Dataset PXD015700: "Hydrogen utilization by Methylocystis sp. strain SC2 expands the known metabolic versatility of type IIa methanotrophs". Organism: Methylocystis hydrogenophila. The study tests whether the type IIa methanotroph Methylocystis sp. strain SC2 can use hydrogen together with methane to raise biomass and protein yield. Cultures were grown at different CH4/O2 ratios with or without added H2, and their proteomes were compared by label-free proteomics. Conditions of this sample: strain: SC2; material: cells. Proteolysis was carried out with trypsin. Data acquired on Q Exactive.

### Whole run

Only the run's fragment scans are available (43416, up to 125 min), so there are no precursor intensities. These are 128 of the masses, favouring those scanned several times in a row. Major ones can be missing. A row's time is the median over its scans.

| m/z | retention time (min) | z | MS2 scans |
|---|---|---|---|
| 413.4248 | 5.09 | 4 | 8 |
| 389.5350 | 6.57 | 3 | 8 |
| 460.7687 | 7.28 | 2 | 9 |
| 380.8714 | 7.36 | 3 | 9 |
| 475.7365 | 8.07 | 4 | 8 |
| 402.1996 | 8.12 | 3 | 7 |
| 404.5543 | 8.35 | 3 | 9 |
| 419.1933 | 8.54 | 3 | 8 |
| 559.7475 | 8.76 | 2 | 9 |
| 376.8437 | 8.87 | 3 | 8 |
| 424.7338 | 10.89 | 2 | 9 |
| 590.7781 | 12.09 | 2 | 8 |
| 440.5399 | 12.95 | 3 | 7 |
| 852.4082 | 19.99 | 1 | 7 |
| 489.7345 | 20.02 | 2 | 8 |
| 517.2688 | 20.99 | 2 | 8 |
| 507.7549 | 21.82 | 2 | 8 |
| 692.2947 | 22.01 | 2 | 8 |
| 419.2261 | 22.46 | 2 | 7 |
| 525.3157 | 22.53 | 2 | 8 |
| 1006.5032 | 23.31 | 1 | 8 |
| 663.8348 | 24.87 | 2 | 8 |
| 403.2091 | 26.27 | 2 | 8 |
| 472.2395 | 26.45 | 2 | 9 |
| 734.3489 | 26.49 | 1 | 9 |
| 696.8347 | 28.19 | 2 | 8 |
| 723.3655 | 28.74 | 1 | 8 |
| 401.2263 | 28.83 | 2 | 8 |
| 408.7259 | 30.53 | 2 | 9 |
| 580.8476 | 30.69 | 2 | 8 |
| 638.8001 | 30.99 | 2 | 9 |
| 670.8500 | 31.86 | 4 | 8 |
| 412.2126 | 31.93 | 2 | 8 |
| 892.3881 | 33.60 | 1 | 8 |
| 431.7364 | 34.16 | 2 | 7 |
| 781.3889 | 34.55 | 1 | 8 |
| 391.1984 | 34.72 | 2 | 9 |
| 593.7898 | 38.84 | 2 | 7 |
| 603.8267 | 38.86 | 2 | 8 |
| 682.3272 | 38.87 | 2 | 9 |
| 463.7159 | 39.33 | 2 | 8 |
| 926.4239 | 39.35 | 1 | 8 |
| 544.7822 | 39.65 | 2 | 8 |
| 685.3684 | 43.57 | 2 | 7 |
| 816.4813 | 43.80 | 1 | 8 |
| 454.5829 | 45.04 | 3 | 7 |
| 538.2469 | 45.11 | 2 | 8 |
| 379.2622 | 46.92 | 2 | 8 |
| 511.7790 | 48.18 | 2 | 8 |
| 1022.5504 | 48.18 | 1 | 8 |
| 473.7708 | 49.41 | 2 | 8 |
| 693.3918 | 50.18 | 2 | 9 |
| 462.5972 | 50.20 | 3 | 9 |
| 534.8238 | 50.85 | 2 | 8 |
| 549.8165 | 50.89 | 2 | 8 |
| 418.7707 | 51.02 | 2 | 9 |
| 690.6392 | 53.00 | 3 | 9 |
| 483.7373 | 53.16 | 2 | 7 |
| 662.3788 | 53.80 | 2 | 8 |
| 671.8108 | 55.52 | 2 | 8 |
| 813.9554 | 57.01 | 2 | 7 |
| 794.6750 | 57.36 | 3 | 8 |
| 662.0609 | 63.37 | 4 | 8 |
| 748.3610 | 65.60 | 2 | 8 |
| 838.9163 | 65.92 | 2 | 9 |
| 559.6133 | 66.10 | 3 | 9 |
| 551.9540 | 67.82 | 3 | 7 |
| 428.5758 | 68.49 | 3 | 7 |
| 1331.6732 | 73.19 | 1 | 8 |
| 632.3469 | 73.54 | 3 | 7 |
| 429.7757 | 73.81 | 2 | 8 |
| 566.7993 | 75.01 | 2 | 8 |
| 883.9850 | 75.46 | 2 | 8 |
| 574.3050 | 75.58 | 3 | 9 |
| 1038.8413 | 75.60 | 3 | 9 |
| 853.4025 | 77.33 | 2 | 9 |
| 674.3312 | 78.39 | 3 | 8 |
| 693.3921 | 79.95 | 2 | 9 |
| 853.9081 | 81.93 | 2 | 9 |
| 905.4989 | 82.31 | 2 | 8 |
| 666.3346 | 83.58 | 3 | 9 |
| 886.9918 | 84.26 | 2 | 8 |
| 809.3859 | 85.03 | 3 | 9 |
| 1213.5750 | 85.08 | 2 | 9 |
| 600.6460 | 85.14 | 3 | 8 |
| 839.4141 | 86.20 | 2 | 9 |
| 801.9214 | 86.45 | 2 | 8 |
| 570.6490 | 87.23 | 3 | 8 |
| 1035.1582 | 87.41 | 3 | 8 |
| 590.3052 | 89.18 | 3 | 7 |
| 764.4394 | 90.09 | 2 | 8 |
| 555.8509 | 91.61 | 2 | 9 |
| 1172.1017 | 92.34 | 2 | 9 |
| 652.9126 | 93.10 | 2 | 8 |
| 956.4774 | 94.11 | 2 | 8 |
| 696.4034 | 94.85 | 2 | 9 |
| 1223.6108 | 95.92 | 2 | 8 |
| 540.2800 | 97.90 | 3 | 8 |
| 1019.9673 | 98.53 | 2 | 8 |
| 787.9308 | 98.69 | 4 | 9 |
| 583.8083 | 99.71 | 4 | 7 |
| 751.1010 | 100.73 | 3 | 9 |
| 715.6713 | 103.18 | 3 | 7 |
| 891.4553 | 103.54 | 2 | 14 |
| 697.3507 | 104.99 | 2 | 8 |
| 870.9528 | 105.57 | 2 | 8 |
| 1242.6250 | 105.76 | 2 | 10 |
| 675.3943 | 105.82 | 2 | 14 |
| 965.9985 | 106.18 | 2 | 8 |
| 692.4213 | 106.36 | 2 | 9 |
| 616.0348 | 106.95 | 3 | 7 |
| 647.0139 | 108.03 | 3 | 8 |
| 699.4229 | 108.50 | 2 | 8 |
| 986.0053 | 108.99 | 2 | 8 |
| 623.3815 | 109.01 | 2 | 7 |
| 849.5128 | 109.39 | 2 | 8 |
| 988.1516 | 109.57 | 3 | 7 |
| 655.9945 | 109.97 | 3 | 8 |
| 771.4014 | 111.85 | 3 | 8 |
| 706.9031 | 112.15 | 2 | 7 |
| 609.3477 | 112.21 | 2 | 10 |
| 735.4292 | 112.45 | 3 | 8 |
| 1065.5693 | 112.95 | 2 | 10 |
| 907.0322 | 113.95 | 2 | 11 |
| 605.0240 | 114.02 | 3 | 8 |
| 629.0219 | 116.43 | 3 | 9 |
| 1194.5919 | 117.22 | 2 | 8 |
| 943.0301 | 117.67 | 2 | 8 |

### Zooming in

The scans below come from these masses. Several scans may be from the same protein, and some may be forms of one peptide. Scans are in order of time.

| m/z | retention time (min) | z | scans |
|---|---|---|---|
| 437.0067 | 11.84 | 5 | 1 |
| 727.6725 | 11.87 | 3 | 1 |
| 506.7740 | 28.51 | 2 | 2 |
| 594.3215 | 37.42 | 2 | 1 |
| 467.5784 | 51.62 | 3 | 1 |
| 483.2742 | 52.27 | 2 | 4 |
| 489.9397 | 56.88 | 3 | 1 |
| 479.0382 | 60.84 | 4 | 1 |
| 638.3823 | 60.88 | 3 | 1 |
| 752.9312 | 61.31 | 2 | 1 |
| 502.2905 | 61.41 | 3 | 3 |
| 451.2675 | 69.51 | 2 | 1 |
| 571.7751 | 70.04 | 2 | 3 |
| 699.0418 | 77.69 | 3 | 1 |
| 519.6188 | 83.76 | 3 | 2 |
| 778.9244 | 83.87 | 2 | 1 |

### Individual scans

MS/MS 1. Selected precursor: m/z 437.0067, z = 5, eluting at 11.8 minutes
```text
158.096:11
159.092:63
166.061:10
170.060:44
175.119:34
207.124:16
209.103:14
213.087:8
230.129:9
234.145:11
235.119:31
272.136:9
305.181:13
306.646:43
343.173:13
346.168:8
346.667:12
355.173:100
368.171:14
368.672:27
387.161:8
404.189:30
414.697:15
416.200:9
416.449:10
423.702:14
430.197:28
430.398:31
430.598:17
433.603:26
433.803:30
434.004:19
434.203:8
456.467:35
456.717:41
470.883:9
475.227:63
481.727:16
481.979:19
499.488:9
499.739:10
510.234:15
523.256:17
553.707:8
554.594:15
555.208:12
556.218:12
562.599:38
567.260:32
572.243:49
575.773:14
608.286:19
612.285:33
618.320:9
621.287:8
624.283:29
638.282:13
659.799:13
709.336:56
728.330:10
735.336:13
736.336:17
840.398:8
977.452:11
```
Explained peaks:
175.119 → y1 +R
404.189 → y3 +ND
475.227 → y4 +A
612.285 → y5 +H
306.646 → y5²⁺
709.336 → y6 +P
355.173 → y6²⁺
423.702 → y7²⁺ +H
562.599 → y15³⁺
608.286 → y16³⁺ +H
346.168 → b9³⁺
575.773 → b10²⁺ +N
272.136 → y2-H2O
387.161 → y3-NH3
414.697 → y7-H2O²⁺
346.667 → b6-NH3²⁺
510.234 → b9-NH3²⁺
567.260 → b10-NH3²⁺
624.283 → b11-NH3²⁺
659.799 → b12-NH3²⁺
728.330 → b13-NH3²⁺
230.129 → a2
433.603 → p-NH3⁵⁺
207.124 → internal HP-CO
209.103 → internal AH
235.119 → internal HP
159.092 → imm W
433.803 → p-NH3⁵⁺+i
434.004 → p-NH3⁵⁺+2i
434.203 → p-NH3⁵⁺+3i
Likeliest peptide: WATHGRPTENNAHPHANDR
How sure: almost certain, 99%
From: Glutamine--fructose-6-phosphate aminotransferase [isomerizing] (glmS, A0ABX6EL91, Methylocystis rosea)

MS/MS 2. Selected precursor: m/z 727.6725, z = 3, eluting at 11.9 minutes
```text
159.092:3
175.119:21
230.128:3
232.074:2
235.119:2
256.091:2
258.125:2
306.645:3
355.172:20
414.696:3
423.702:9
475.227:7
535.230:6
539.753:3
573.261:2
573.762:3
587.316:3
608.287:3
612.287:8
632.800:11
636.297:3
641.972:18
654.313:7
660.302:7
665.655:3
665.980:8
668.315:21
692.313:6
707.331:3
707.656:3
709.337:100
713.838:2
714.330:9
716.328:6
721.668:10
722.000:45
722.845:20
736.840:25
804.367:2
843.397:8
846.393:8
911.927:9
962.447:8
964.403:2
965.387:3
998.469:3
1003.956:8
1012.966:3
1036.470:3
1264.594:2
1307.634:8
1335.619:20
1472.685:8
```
Same neutral mass as scan 1, at another charge and at about the same time. Recurring here: scan 1's y1, y4, y5, y5²⁺, y6, y6²⁺, y7²⁺ and y16³⁺.
Explained peaks:
175.119 → y1 +R
475.227 → y4 +AND
612.287 → y5 +H
306.645 → y5²⁺
709.337 → y6 +P
355.172 → y6²⁺
846.393 → y7 +H
423.702 → y7²⁺
573.261 → y10²⁺ +NNA
843.397 → y15²⁺
911.927 → y16²⁺ +H
608.287 → y16³⁺
962.447 → y17²⁺ +T
641.972 → y17³⁺
258.125 → b2 +WA
1264.594 → b11
632.800 → b11²⁺
1335.619 → b12 +A
668.315 → b12²⁺
1472.685 → b13 +H
736.840 → b13²⁺
1003.956 → b18²⁺
414.696 → y7-H2O²⁺
230.128 → a2
721.668 → p-H2O³⁺
722.000 → p-NH3³⁺
235.119 → internal HP
535.230 → internal PHAND
159.092 → imm W
Likeliest peptide: WATHGRPTENNAHPHANDR
How sure: almost certain, 99%
From: Glutamine--fructose-6-phosphate aminotransferase [isomerizing] (glmS, A0ABX6EL91, Methylocystis rosea)

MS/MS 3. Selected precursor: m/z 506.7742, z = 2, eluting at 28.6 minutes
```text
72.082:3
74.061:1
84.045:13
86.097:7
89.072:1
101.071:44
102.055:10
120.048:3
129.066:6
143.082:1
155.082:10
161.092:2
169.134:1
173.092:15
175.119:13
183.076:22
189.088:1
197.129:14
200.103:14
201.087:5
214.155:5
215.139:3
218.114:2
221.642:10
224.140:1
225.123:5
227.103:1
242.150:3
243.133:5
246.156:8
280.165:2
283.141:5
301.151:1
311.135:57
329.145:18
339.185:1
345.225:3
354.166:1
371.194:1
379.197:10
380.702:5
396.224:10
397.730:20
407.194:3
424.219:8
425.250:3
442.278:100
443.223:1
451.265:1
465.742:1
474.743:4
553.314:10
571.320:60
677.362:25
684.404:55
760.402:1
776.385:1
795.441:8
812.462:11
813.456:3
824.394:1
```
Explained peaks:
175.119 → y1 +R
246.156 → y2 +A
345.225 → y3 +V
442.278 → y4 +P
221.642 → y4²⁺
571.320 → y5 +E
684.404 → y6 +I
812.462 → y7 +Q
201.087 → b2 +EA
329.145 → b3 +Q
425.250 → y4-NH3
553.314 → y5-H2O
795.441 → y7-NH3
397.730 → y7-H2O²⁺
183.076 → b2-H2O
311.135 → b3-H2O
424.219 → b4-H2O
102.055 → a1
173.092 → a2
301.151 → a3
169.134 → internal PV-CO
197.129 → internal PV
200.103 → internal AQ
214.155 → internal QI-CO
215.139 → internal IE-CO
225.123 → internal IE-H2O
227.103 → internal EP
242.150 → internal QI
243.133 → internal IE
371.194 → internal QIE
72.082 → imm V
84.045 → imm E-H2O
86.097 → imm L/I
101.071 → imm Q
Likeliest peptide: EAQIEPVAR
How sure: almost certain, 99%
From: Glutamine--fructose-6-phosphate aminotransferase [isomerizing] (glmS, A0ABX6EL91, Methylocystis rosea)

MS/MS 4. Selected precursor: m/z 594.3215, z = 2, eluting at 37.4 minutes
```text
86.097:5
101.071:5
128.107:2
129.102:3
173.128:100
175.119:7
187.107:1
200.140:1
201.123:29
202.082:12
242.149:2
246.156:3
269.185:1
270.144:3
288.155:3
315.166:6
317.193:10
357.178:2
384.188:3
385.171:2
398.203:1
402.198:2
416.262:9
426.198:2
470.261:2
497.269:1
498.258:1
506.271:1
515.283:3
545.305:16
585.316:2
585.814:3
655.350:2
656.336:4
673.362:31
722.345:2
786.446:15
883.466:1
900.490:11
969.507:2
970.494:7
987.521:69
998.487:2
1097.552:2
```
Explained peaks:
175.119 → y1 +R
246.156 → y2 +A
317.193 → y3 +A
416.262 → y4 +V
545.305 → y5 +E
673.362 → y6 +Q
786.446 → y7 +L
900.490 → y8 +N
987.521 → y9 +S
201.123 → b2 +TV
288.155 → b3 +S
402.198 → b4 +N
515.283 → b5 +L
655.350 → y6-H2O
656.336 → y6-NH3
883.466 → y8-NH3
969.507 → y9-H2O
970.494 → y9-NH3
270.144 → b3-H2O
384.188 → b4-H2O
385.171 → b4-NH3
497.269 → b5-H2O
498.258 → b5-NH3
173.128 → a2
585.316 → p-H2O²⁺
585.814 → p-NH3²⁺
187.107 → internal VS
202.082 → internal SN
242.149 → internal LQ
315.166 → internal SNL
357.178 → internal QEV
470.261 → internal LQEV
86.097 → imm L/I
101.071 → imm Q
Likeliest peptide: TVSNLQEVAAR
How sure: almost certain, 99%
From: Glutamine--fructose-6-phosphate aminotransferase [isomerizing] (glmS, A0ABX6EL91, Methylocystis rosea)

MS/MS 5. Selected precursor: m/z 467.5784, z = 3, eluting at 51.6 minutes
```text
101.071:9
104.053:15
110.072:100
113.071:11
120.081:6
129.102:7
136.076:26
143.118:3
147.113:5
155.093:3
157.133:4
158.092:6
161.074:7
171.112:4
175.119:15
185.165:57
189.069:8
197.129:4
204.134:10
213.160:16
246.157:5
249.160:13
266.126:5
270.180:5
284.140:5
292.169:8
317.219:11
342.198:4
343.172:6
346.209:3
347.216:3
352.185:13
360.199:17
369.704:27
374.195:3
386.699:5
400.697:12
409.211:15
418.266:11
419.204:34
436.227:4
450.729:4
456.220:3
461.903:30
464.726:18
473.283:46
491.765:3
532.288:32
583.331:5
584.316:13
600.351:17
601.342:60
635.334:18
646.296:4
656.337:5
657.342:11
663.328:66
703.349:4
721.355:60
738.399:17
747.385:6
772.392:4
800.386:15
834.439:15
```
Explained peaks:
175.119 → y1 +R
246.157 → y2 +A
360.199 → y3 +N
473.283 → y4 +I
601.342 → y5 +Q
738.399 → y6 +H
369.704 → y6²⁺
491.765 → y8²⁺ +LM
419.204 → b3 +RFD
532.288 → b4 +L
663.328 → b5 +M
800.386 → b6 +H
400.697 → b6²⁺
464.726 → b7²⁺ +Q
158.092 → y1-NH3
343.172 → y3-NH3
584.316 → y5-NH3
646.296 → b5-NH3
635.334 → a5
772.392 → a6
461.903 → p-NH3³⁺
266.126 → internal HQ
101.071 → imm Q
104.053 → imm M
110.072 → imm H
120.081 → imm F
Likeliest peptide: RFDLMHQINAR
How sure: almost certain, 99%
From: NAD(P)-dependent oxidoreductase (F7D13_05005, A0ABX6EF87, Methylocystis rosea)

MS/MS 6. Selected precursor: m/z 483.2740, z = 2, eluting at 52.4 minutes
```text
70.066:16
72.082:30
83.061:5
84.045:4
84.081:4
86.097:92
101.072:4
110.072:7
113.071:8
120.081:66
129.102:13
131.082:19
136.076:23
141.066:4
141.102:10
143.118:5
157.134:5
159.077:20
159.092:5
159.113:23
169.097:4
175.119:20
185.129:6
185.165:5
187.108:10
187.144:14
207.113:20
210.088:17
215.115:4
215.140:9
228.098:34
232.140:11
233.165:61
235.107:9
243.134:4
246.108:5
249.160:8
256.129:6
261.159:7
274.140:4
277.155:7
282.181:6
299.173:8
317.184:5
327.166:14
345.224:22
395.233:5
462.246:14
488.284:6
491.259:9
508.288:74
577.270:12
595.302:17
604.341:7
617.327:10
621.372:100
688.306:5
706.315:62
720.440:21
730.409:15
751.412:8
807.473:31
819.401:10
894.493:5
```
Explained peaks:
175.119 → y1 +R
232.140 → y2 +G
345.224 → y3 +L
508.288 → y4 +Y
621.372 → y5 +L
720.440 → y6 +V
807.473 → y7 +S
159.077 → b2 +AS
246.108 → b3 +S
215.115 → y2-NH3
491.259 → y4-NH3
604.341 → y5-NH3
395.233 → y7-H2O²⁺
141.066 → b2-H2O
228.098 → b3-H2O
327.166 → b4-H2O
131.082 → a2
159.113 → internal SV-CO
169.097 → internal SV-H2O
187.108 → internal SV
249.160 → internal LY-CO
256.129 → internal SSV-H2O
274.140 → internal SSV
277.155 → internal LY
72.082 → imm V
86.097 → imm L/I
136.076 → imm Y
Likeliest peptide: ASSVLYLGR
How sure: almost certain, 99%
From: Glutamine--fructose-6-phosphate aminotransferase [isomerizing] (glmS, A0ABX6EL91, Methylocystis rosea)

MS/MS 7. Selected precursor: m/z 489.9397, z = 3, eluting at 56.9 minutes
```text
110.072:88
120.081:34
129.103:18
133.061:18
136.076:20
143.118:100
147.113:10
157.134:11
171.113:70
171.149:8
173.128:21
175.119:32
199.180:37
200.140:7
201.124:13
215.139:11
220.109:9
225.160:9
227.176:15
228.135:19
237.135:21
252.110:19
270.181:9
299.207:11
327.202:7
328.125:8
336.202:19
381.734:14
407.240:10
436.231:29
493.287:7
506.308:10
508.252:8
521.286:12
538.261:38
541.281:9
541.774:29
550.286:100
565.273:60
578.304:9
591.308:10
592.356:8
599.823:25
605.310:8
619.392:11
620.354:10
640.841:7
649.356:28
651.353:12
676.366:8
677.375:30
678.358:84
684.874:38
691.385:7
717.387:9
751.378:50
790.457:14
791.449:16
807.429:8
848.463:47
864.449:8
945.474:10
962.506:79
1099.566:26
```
Explained peaks:
175.119 → y1 +R
436.231 → y3 +NF
565.273 → y4 +E
678.358 → y5 +I
791.449 → y6 +I
848.463 → y7 +G
962.506 → y8 +N
1099.566 → y9 +H
550.286 → y9²⁺
599.823 → y10²⁺ +V
649.356 → y11²⁺ +V
684.874 → y12²⁺ +A
171.113 → b2 +VA
270.181 → b3 +V
506.308 → b5 +VH
620.354 → b6 +N
677.375 → b7 +G
790.457 → b8 +I
945.474 → y8-NH3
541.281 → y9-H2O²⁺
541.774 → y9-NH3²⁺
591.308 → y10-NH3²⁺
640.841 → y11-NH3²⁺
676.366 → y12-NH3²⁺
143.118 → a2
592.356 → a6
199.180 → internal II-CO
227.176 → internal II
237.135 → internal VH
252.110 → internal HN
336.202 → internal VVH
407.240 → internal AVVH
110.072 → imm H
120.081 → imm F
Likeliest peptide: VAVVHNGIIENFR
How sure: almost certain, 99%
From: Glutamine--fructose-6-phosphate aminotransferase [isomerizing] (glmS, A0ABX6EL91, Methylocystis rosea)

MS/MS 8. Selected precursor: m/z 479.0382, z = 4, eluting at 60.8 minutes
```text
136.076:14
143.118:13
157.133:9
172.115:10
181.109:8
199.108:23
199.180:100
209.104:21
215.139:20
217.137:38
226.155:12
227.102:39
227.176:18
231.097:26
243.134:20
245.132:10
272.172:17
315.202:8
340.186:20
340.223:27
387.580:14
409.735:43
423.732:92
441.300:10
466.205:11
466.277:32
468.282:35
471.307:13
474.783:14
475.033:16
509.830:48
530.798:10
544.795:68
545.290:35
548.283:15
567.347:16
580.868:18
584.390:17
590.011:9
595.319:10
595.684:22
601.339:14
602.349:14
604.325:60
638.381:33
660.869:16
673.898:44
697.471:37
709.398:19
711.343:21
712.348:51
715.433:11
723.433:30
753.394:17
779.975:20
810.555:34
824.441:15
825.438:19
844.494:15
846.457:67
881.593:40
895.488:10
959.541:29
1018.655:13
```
Explained peaks:
315.202 → y3 +PAK
471.307 → y4 +R
584.390 → y5 +I
697.471 → y6 +L
810.555 → y7 +I
881.593 → y8 +A
441.300 → y8²⁺
1018.655 → y9 +H
509.830 → y9²⁺
340.223 → y9³⁺
580.868 → y11²⁺ +AA
387.580 → y11³⁺
673.898 → y13²⁺ +AD
723.433 → y14²⁺ +V
779.975 → y15²⁺ +I
844.494 → y16²⁺ +E
595.684 → y17³⁺ +P
226.155 → b2 +KP
468.282 → b4 +EI
567.347 → b5 +V
638.381 → b6 +A
895.488 → b9 +DAA
474.783 → p-NH3⁴⁺
340.186 → internal PEI
475.033 → p-NH3⁴⁺+i
Likeliest peptide: KPEIVADAAHAILIRPAK
How sure: almost certain, 99%
From: NAD(P)-dependent oxidoreductase (F7D13_05005, A0ABX6EF87, Methylocystis rosea)

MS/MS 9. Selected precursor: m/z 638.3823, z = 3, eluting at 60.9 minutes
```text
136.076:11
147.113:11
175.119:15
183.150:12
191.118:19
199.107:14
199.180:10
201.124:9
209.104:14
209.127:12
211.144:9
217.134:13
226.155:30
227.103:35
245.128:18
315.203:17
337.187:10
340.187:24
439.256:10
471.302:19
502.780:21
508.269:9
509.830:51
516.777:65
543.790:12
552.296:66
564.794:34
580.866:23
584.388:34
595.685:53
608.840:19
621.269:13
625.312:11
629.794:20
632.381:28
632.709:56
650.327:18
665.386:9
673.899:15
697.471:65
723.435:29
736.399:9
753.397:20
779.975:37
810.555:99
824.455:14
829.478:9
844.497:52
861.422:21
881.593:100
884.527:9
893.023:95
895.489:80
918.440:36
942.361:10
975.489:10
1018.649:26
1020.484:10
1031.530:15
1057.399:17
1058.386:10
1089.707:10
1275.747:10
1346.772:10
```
Same neutral mass as scan 8, at another charge and at about the same time. Recurring here: that scan's y9, y9²⁺, y11²⁺, y13²⁺, y14²⁺, y15²⁺, y16²⁺ and y17³⁺.
Explained peaks:
147.113 → y1 +K
315.203 → y3 +PA
471.302 → y4 +R
584.388 → y5 +I
697.471 → y6 +L
810.555 → y7 +I
881.593 → y8 +A
1018.649 → y9 +H
509.830 → y9²⁺
580.866 → y11²⁺ +AA
1275.747 → y12 +D
673.899 → y13²⁺ +A
723.435 → y14²⁺ +V
779.975 → y15²⁺ +I
844.497 → y16²⁺ +E
893.023 → y17²⁺ +P
595.685 → y17³⁺
226.155 → b2 +KP
824.455 → b8
895.489 → b9 +A
516.777 → b10²⁺ +H
552.296 → b11²⁺ +A
608.840 → b12²⁺ +I
665.386 → b13²⁺ +L
201.124 → y2-NH3
209.127 → b2-NH3
337.187 → b3-H2O
508.269 → b10-NH3²⁺
632.381 → p-H2O³⁺
632.709 → p-NH3³⁺
199.107 → internal PE-CO
209.104 → internal AH
227.103 → internal PE
340.187 → internal PEI
439.256 → internal PEIV
Likeliest peptide: KPEIVADAAHAILIRPAK
How sure: almost certain, 99%
From: NAD(P)-dependent oxidoreductase (F7D13_05005, A0ABX6EF87, Methylocystis rosea)

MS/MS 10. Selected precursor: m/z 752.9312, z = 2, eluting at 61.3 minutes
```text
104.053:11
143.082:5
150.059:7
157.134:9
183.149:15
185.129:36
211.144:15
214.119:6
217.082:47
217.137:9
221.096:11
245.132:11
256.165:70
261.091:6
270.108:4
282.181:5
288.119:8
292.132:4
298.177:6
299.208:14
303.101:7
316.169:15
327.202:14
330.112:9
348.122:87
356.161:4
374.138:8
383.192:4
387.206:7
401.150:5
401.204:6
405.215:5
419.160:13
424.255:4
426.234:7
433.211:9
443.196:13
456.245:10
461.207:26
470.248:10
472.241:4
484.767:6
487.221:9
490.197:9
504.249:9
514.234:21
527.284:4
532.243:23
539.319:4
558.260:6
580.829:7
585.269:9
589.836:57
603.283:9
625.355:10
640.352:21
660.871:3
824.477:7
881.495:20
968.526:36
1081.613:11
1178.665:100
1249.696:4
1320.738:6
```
Explained peaks:
470.248 → y4
640.352 → y6 +GI
824.477 → y8 +AI
881.495 → y9 +G
968.526 → y10 +S
484.767 → y10²⁺
1081.613 → y11 +L
1178.665 → y12 +P
589.836 → y12²⁺
1249.696 → y13 +A
625.355 → y13²⁺
1320.738 → y14 +A
660.871 → y14²⁺
185.129 → b2 +LA
256.165 → b3 +A
327.202 → b4 +A
424.255 → b5 +P
580.829 → y12-H2O²⁺
157.134 → a2
299.208 → a4
143.082 → internal AA
183.149 → internal PL-CO
211.144 → internal PL
214.119 → internal AAA
282.181 → internal APL
298.177 → internal PLS
426.234 → internal PLSGA
539.319 → internal PLSGAI
Likeliest peptide: LAAAPLSGAIGIGHTR
How sure: almost certain, 99%
From: Glutamine--fructose-6-phosphate aminotransferase [isomerizing] (glmS, A0ABX6EL91, Methylocystis rosea)

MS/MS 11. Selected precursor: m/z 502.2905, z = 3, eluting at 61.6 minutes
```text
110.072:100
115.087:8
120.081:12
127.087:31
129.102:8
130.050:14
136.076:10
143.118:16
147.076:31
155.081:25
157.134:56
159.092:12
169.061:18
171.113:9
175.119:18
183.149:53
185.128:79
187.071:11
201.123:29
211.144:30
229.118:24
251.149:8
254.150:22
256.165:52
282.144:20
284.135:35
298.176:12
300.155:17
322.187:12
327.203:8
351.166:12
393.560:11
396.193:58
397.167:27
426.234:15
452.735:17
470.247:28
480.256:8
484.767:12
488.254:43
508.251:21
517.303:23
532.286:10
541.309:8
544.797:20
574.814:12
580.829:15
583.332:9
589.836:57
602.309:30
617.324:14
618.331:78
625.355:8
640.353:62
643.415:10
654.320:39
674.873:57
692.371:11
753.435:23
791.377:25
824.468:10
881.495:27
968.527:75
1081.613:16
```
Same neutral mass as scan 10, in a different charge state and at about the same time. Shared peaks include scan 10's y6, y8, y9, y10, y10²⁺, y11, y12²⁺ and y13²⁺.
Explained peaks:
175.119 → y1 +R
470.247 → y4 +GHT
583.332 → y5 +I
640.353 → y6 +G
753.435 → y7 +I
824.468 → y8 +A
881.495 → y9 +G
968.527 → y10 +S
484.767 → y10²⁺
1081.613 → y11 +L
541.309 → y11²⁺
589.836 → y12²⁺ +P
625.355 → y13²⁺ +A
185.128 → b2 +LA
256.165 → b3 +A
327.203 → b4 +A
580.829 → y12-H2O²⁺
157.134 → a2
143.118 → internal IG-CO
171.113 → internal IG
183.149 → internal PL-CO
201.123 → internal LS
211.144 → internal PL
298.176 → internal PLS
426.234 → internal PLSGA
110.072 → imm H
Likeliest peptide: LAAAPLSGAIGIGHTR
How sure: almost certain, 99%
From: Glutamine--fructose-6-phosphate aminotransferase [isomerizing] (glmS, A0ABX6EL91, Methylocystis rosea)

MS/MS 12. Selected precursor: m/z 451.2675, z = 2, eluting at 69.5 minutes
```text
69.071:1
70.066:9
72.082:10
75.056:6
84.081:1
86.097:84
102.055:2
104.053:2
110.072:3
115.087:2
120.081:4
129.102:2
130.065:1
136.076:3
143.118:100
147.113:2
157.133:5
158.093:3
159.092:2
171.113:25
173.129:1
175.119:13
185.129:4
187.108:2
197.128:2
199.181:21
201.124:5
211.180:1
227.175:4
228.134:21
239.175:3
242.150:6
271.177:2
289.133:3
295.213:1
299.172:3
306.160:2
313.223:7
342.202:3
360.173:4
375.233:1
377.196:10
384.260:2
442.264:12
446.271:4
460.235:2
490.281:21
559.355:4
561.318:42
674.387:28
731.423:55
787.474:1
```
Explained peaks:
175.119 → y1 +R
306.160 → y2 +M
377.196 → y3 +A
490.281 → y4 +I
561.318 → y5 +A
731.423 → y7 +GL
171.113 → b2 +GI
228.134 → b3 +G
158.093 → y1-NH3
289.133 → y2-NH3
360.173 → y3-NH3
143.118 → a2
442.264 → p-H2O²⁺
157.133 → internal LA-CO
185.129 → internal LA
242.150 → internal GLA
86.097 → imm L/I
104.053 → imm M
Likeliest peptide: GIGLAIAMR
How sure: almost certain, 99%
From: NAD(P)-dependent oxidoreductase (F7D13_05005, A0ABX6EF87, Methylocystis rosea)

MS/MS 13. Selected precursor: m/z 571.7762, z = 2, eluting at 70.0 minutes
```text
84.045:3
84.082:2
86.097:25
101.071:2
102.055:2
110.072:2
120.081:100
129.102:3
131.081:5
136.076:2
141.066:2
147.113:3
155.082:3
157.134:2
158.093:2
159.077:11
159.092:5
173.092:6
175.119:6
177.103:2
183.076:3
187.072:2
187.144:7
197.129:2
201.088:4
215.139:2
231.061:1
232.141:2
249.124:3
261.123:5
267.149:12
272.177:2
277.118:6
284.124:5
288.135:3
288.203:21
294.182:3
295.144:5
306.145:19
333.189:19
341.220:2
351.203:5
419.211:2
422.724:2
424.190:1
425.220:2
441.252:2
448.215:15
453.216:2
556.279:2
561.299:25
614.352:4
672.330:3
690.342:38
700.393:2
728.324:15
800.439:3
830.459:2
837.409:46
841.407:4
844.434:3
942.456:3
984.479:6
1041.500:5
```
Explained peaks:
175.119 → y1 +R
232.141 → y2 +G
333.189 → y3 +T
448.215 → y4 +D
561.299 → y5 +I
690.342 → y6 +E
837.409 → y7 +F
419.211 → y7²⁺
984.479 → y8 +F
1041.500 → y9 +G
159.077 → b2 +TG
306.145 → b3 +F
453.216 → b4 +F
158.093 → y1-NH3
672.330 → y6-H2O
141.066 → b2-H2O
288.135 → b3-H2O
131.081 → a2
425.220 → a4
249.124 → internal FE-CO
267.149 → internal FF-CO
277.118 → internal FE
295.144 → internal FF
424.190 → internal FFE
84.045 → imm E-H2O
86.097 → imm L/I
102.055 → imm E
120.081 → imm F
Likeliest peptide: TGFFEIDTGR
How sure: almost certain, 99%
From: Integral membrane protein (LMG27198_25030, A0A9W6GV70, Methylocystis echinoides)
Probably co-isolated: EATLGDDFFK (2+, m/z 571.77): y1 147.113, b2 201.088, y2 294.182, y3 441.252, y4 556.279, y6 728.324, y7 841.407, y8 942.456

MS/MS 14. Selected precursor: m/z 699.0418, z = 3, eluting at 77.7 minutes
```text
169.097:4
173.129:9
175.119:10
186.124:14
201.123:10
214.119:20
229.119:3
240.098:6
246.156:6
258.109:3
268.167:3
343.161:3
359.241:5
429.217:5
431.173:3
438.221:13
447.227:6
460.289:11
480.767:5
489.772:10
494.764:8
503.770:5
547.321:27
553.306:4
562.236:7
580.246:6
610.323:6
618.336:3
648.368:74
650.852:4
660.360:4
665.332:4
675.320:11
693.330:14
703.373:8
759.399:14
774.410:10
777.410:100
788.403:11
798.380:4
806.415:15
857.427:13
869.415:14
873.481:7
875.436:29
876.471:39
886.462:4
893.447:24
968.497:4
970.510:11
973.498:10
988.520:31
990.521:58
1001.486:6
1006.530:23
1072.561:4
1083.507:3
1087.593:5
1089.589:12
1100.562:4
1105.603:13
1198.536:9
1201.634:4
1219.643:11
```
Explained peaks:
175.119 → y1 +R
246.156 → y2 +A
359.241 → y3 +I
460.289 → y4 +T
547.321 → y5 +S
648.368 → y6 +T
777.410 → y7 +E
876.471 → y8 +V
990.521 → y9 +N
1089.589 → y10 +V
258.109 → b2 +EQ
580.246 → b5 +GQH
693.330 → b6 +I
806.415 → b7 +L
893.447 → b8 +S
447.227 → b8²⁺
1006.530 → b9 +I
503.770 → b9²⁺
1105.603 → b10 +V
553.306 → b10²⁺
1219.643 → b11 +N
610.323 → b11²⁺
759.399 → y7-H2O
973.498 → y9-NH3
1072.561 → y10-NH3
240.098 → b2-H2O
562.236 → b5-H2O
675.320 → b6-H2O
788.403 → b7-H2O
875.436 → b8-H2O
438.221 → b8-H2O²⁺
988.520 → b9-H2O
494.764 → b9-H2O²⁺
1087.593 → b10-H2O
1201.634 → b11-H2O
650.852 → b12-H2O²⁺
665.332 → a6
173.129 → internal LS-CO
186.124 → internal VN-CO
201.123 → internal LS
214.119 → internal VN
229.119 → internal VE
343.161 → internal NVE
Likeliest peptide: EQGQHILSIVNVETSTIAR
How sure: almost certain, 99%
From: Glutamine--fructose-6-phosphate aminotransferase [isomerizing] (glmS, A0ABX6EL91, Methylocystis rosea)

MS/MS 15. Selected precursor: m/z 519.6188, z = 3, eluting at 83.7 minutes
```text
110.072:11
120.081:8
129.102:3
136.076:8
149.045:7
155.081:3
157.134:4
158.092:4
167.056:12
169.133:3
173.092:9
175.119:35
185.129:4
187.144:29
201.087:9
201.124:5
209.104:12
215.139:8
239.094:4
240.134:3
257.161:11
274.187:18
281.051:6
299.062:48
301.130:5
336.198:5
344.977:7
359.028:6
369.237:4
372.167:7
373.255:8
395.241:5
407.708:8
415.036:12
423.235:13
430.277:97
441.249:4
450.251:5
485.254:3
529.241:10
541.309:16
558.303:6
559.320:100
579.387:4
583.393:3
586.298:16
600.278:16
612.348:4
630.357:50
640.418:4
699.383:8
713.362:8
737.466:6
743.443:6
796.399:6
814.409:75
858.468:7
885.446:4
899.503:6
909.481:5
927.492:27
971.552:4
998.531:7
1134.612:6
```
Explained peaks:
175.119 → y1 +R
274.187 → y2 +V
373.255 → y3 +V
430.277 → y4 +G
559.320 → y5 +E
630.357 → y6 +A
743.443 → y7 +L
858.468 → y8 +D
971.552 → y9 +L
1134.612 → y10 +Y
215.139 → b2 +TL
423.235 → b4 +AH
586.298 → b5 +Y
699.383 → b6 +L
814.409 → b7 +D
407.708 → b7²⁺
927.492 → b8 +L
998.531 → b9 +A
158.092 → y1-NH3
257.161 → y2-NH3
541.309 → y5-H2O
612.348 → y6-H2O
796.399 → b7-H2O
909.481 → b8-H2O
187.144 → a2
395.241 → a4
558.303 → a5
899.503 → a8
157.134 → internal LA-CO
173.092 → internal AE-CO
185.129 → internal LA
201.087 → internal AE
209.104 → internal AH
301.130 → internal HY
372.167 → internal AHY
485.254 → internal LAHY
529.241 → internal HYLD
110.072 → imm H
136.076 → imm Y
Likeliest peptide: TLAHYLDLAEGVVR
How sure: almost certain, 99%
From: Glutamine--fructose-6-phosphate aminotransferase [isomerizing] (glmS, A0ABX6EL91, Methylocystis rosea)

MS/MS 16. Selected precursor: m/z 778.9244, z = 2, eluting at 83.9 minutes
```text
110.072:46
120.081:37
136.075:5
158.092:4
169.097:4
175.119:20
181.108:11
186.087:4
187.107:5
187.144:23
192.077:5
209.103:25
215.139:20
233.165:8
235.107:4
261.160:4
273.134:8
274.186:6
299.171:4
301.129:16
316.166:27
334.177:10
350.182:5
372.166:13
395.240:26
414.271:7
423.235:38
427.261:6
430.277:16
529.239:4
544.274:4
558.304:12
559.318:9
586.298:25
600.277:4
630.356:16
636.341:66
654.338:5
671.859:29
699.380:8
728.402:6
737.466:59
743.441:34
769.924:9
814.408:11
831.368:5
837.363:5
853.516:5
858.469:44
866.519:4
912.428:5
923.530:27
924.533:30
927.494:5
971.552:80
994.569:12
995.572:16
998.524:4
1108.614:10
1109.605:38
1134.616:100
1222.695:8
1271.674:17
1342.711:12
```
The same neutral mass as scan 15, in a different charge state and at about the same time. Shared peaks include that scan's y2, y4, y5, y6, y7, y8, y9 and y10.
Explained peaks:
175.119 → y1 +R
274.186 → y2 +V
430.277 → y4 +GV
559.318 → y5 +E
630.356 → y6 +A
743.441 → y7 +L
858.469 → y8 +D
971.552 → y9 +L
1134.616 → y10 +Y
1271.674 → y11 +H
636.341 → y11²⁺
1342.711 → y12 +A
671.859 → y12²⁺
728.402 → y13²⁺ +L
215.139 → b2 +TL
423.235 → b4 +AH
586.298 → b5 +Y
699.380 → b6 +L
814.408 → b7 +D
927.494 → b8 +L
998.524 → b9 +A
158.092 → y1-NH3
187.144 → a2
395.240 → a4
558.304 → a5
769.924 → p-H2O²⁺
181.108 → internal AH-CO
209.103 → internal AH
273.134 → internal HY-CO
301.129 → internal HY
372.166 → internal AHY
529.239 → internal HYLD
110.072 → imm H
136.075 → imm Y
Likeliest peptide: TLAHYLDLAEGVVR
How sure: almost certain, 99%
From: Glutamine--fructose-6-phosphate aminotransferase [isomerizing] (glmS, A0ABX6EL91, Methylocystis rosea)
Probably co-isolated: VSFLNAGEPGPVLVR (2+, m/z 777.93): b2 187.107, b3 334.177, y7 737.466, y9 923.530, y10 994.569, y11 1108.614

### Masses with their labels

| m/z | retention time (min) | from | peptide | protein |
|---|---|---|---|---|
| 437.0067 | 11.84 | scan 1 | WATHGRPTENNAHPHANDR | glmS |
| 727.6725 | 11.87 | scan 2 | WATHGRPTENNAHPHANDR | glmS |
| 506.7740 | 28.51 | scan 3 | EAQIEPVAR | glmS |
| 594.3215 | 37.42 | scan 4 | TVSNLQEVAAR | glmS |
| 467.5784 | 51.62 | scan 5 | RFDLMHQINAR | NAD(P)-dependent oxidoreductase (A0ABX6EF87) |
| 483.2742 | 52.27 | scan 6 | ASSVLYLGR | glmS |
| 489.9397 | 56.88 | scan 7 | VAVVHNGIIENFR | glmS |
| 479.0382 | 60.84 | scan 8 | KPEIVADAAHAILIRPAK | NAD(P)-dependent oxidoreductase (A0ABX6EF87) |
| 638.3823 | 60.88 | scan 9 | KPEIVADAAHAILIRPAK | NAD(P)-dependent oxidoreductase (A0ABX6EF87) |
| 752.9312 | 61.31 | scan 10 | LAAAPLSGAIGIGHTR | glmS |
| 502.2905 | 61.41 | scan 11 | LAAAPLSGAIGIGHTR | glmS |
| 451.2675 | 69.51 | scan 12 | GIGLAIAMR | NAD(P)-dependent oxidoreductase (A0ABX6EF87) |
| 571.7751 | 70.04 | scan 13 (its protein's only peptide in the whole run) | TGFFEIDTGR | Integral membrane protein (A0A9W6GV70) (rests on one peptide) |
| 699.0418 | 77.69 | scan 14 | EQGQHILSIVNVETSTIAR | glmS |
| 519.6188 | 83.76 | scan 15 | TLAHYLDLAEGVVR | glmS |
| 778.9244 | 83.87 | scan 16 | TLAHYLDLAEGVVR | glmS |

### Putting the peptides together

- Scans 1, 2, 3, 4, 6, 7, 10, 11, 14, 15 and 16: 8 peptides of Glutamine--fructose-6-phosphate aminotransferase [isomerizing] (glmS, A0ABX6EL91, Methylocystis rosea). These scans cover residues 58-105, 266-279, 363-381, 450-458, 463-471 and 528-538 of its 609 residues.
- Scans 5, 8, 9 and 12: 3 peptides of NAD(P)-dependent oxidoreductase (F7D13_05005, A0ABX6EF87, Methylocystis rosea). These scans cover residues 22-30, 118-128 and 223-240 of its 295 residues.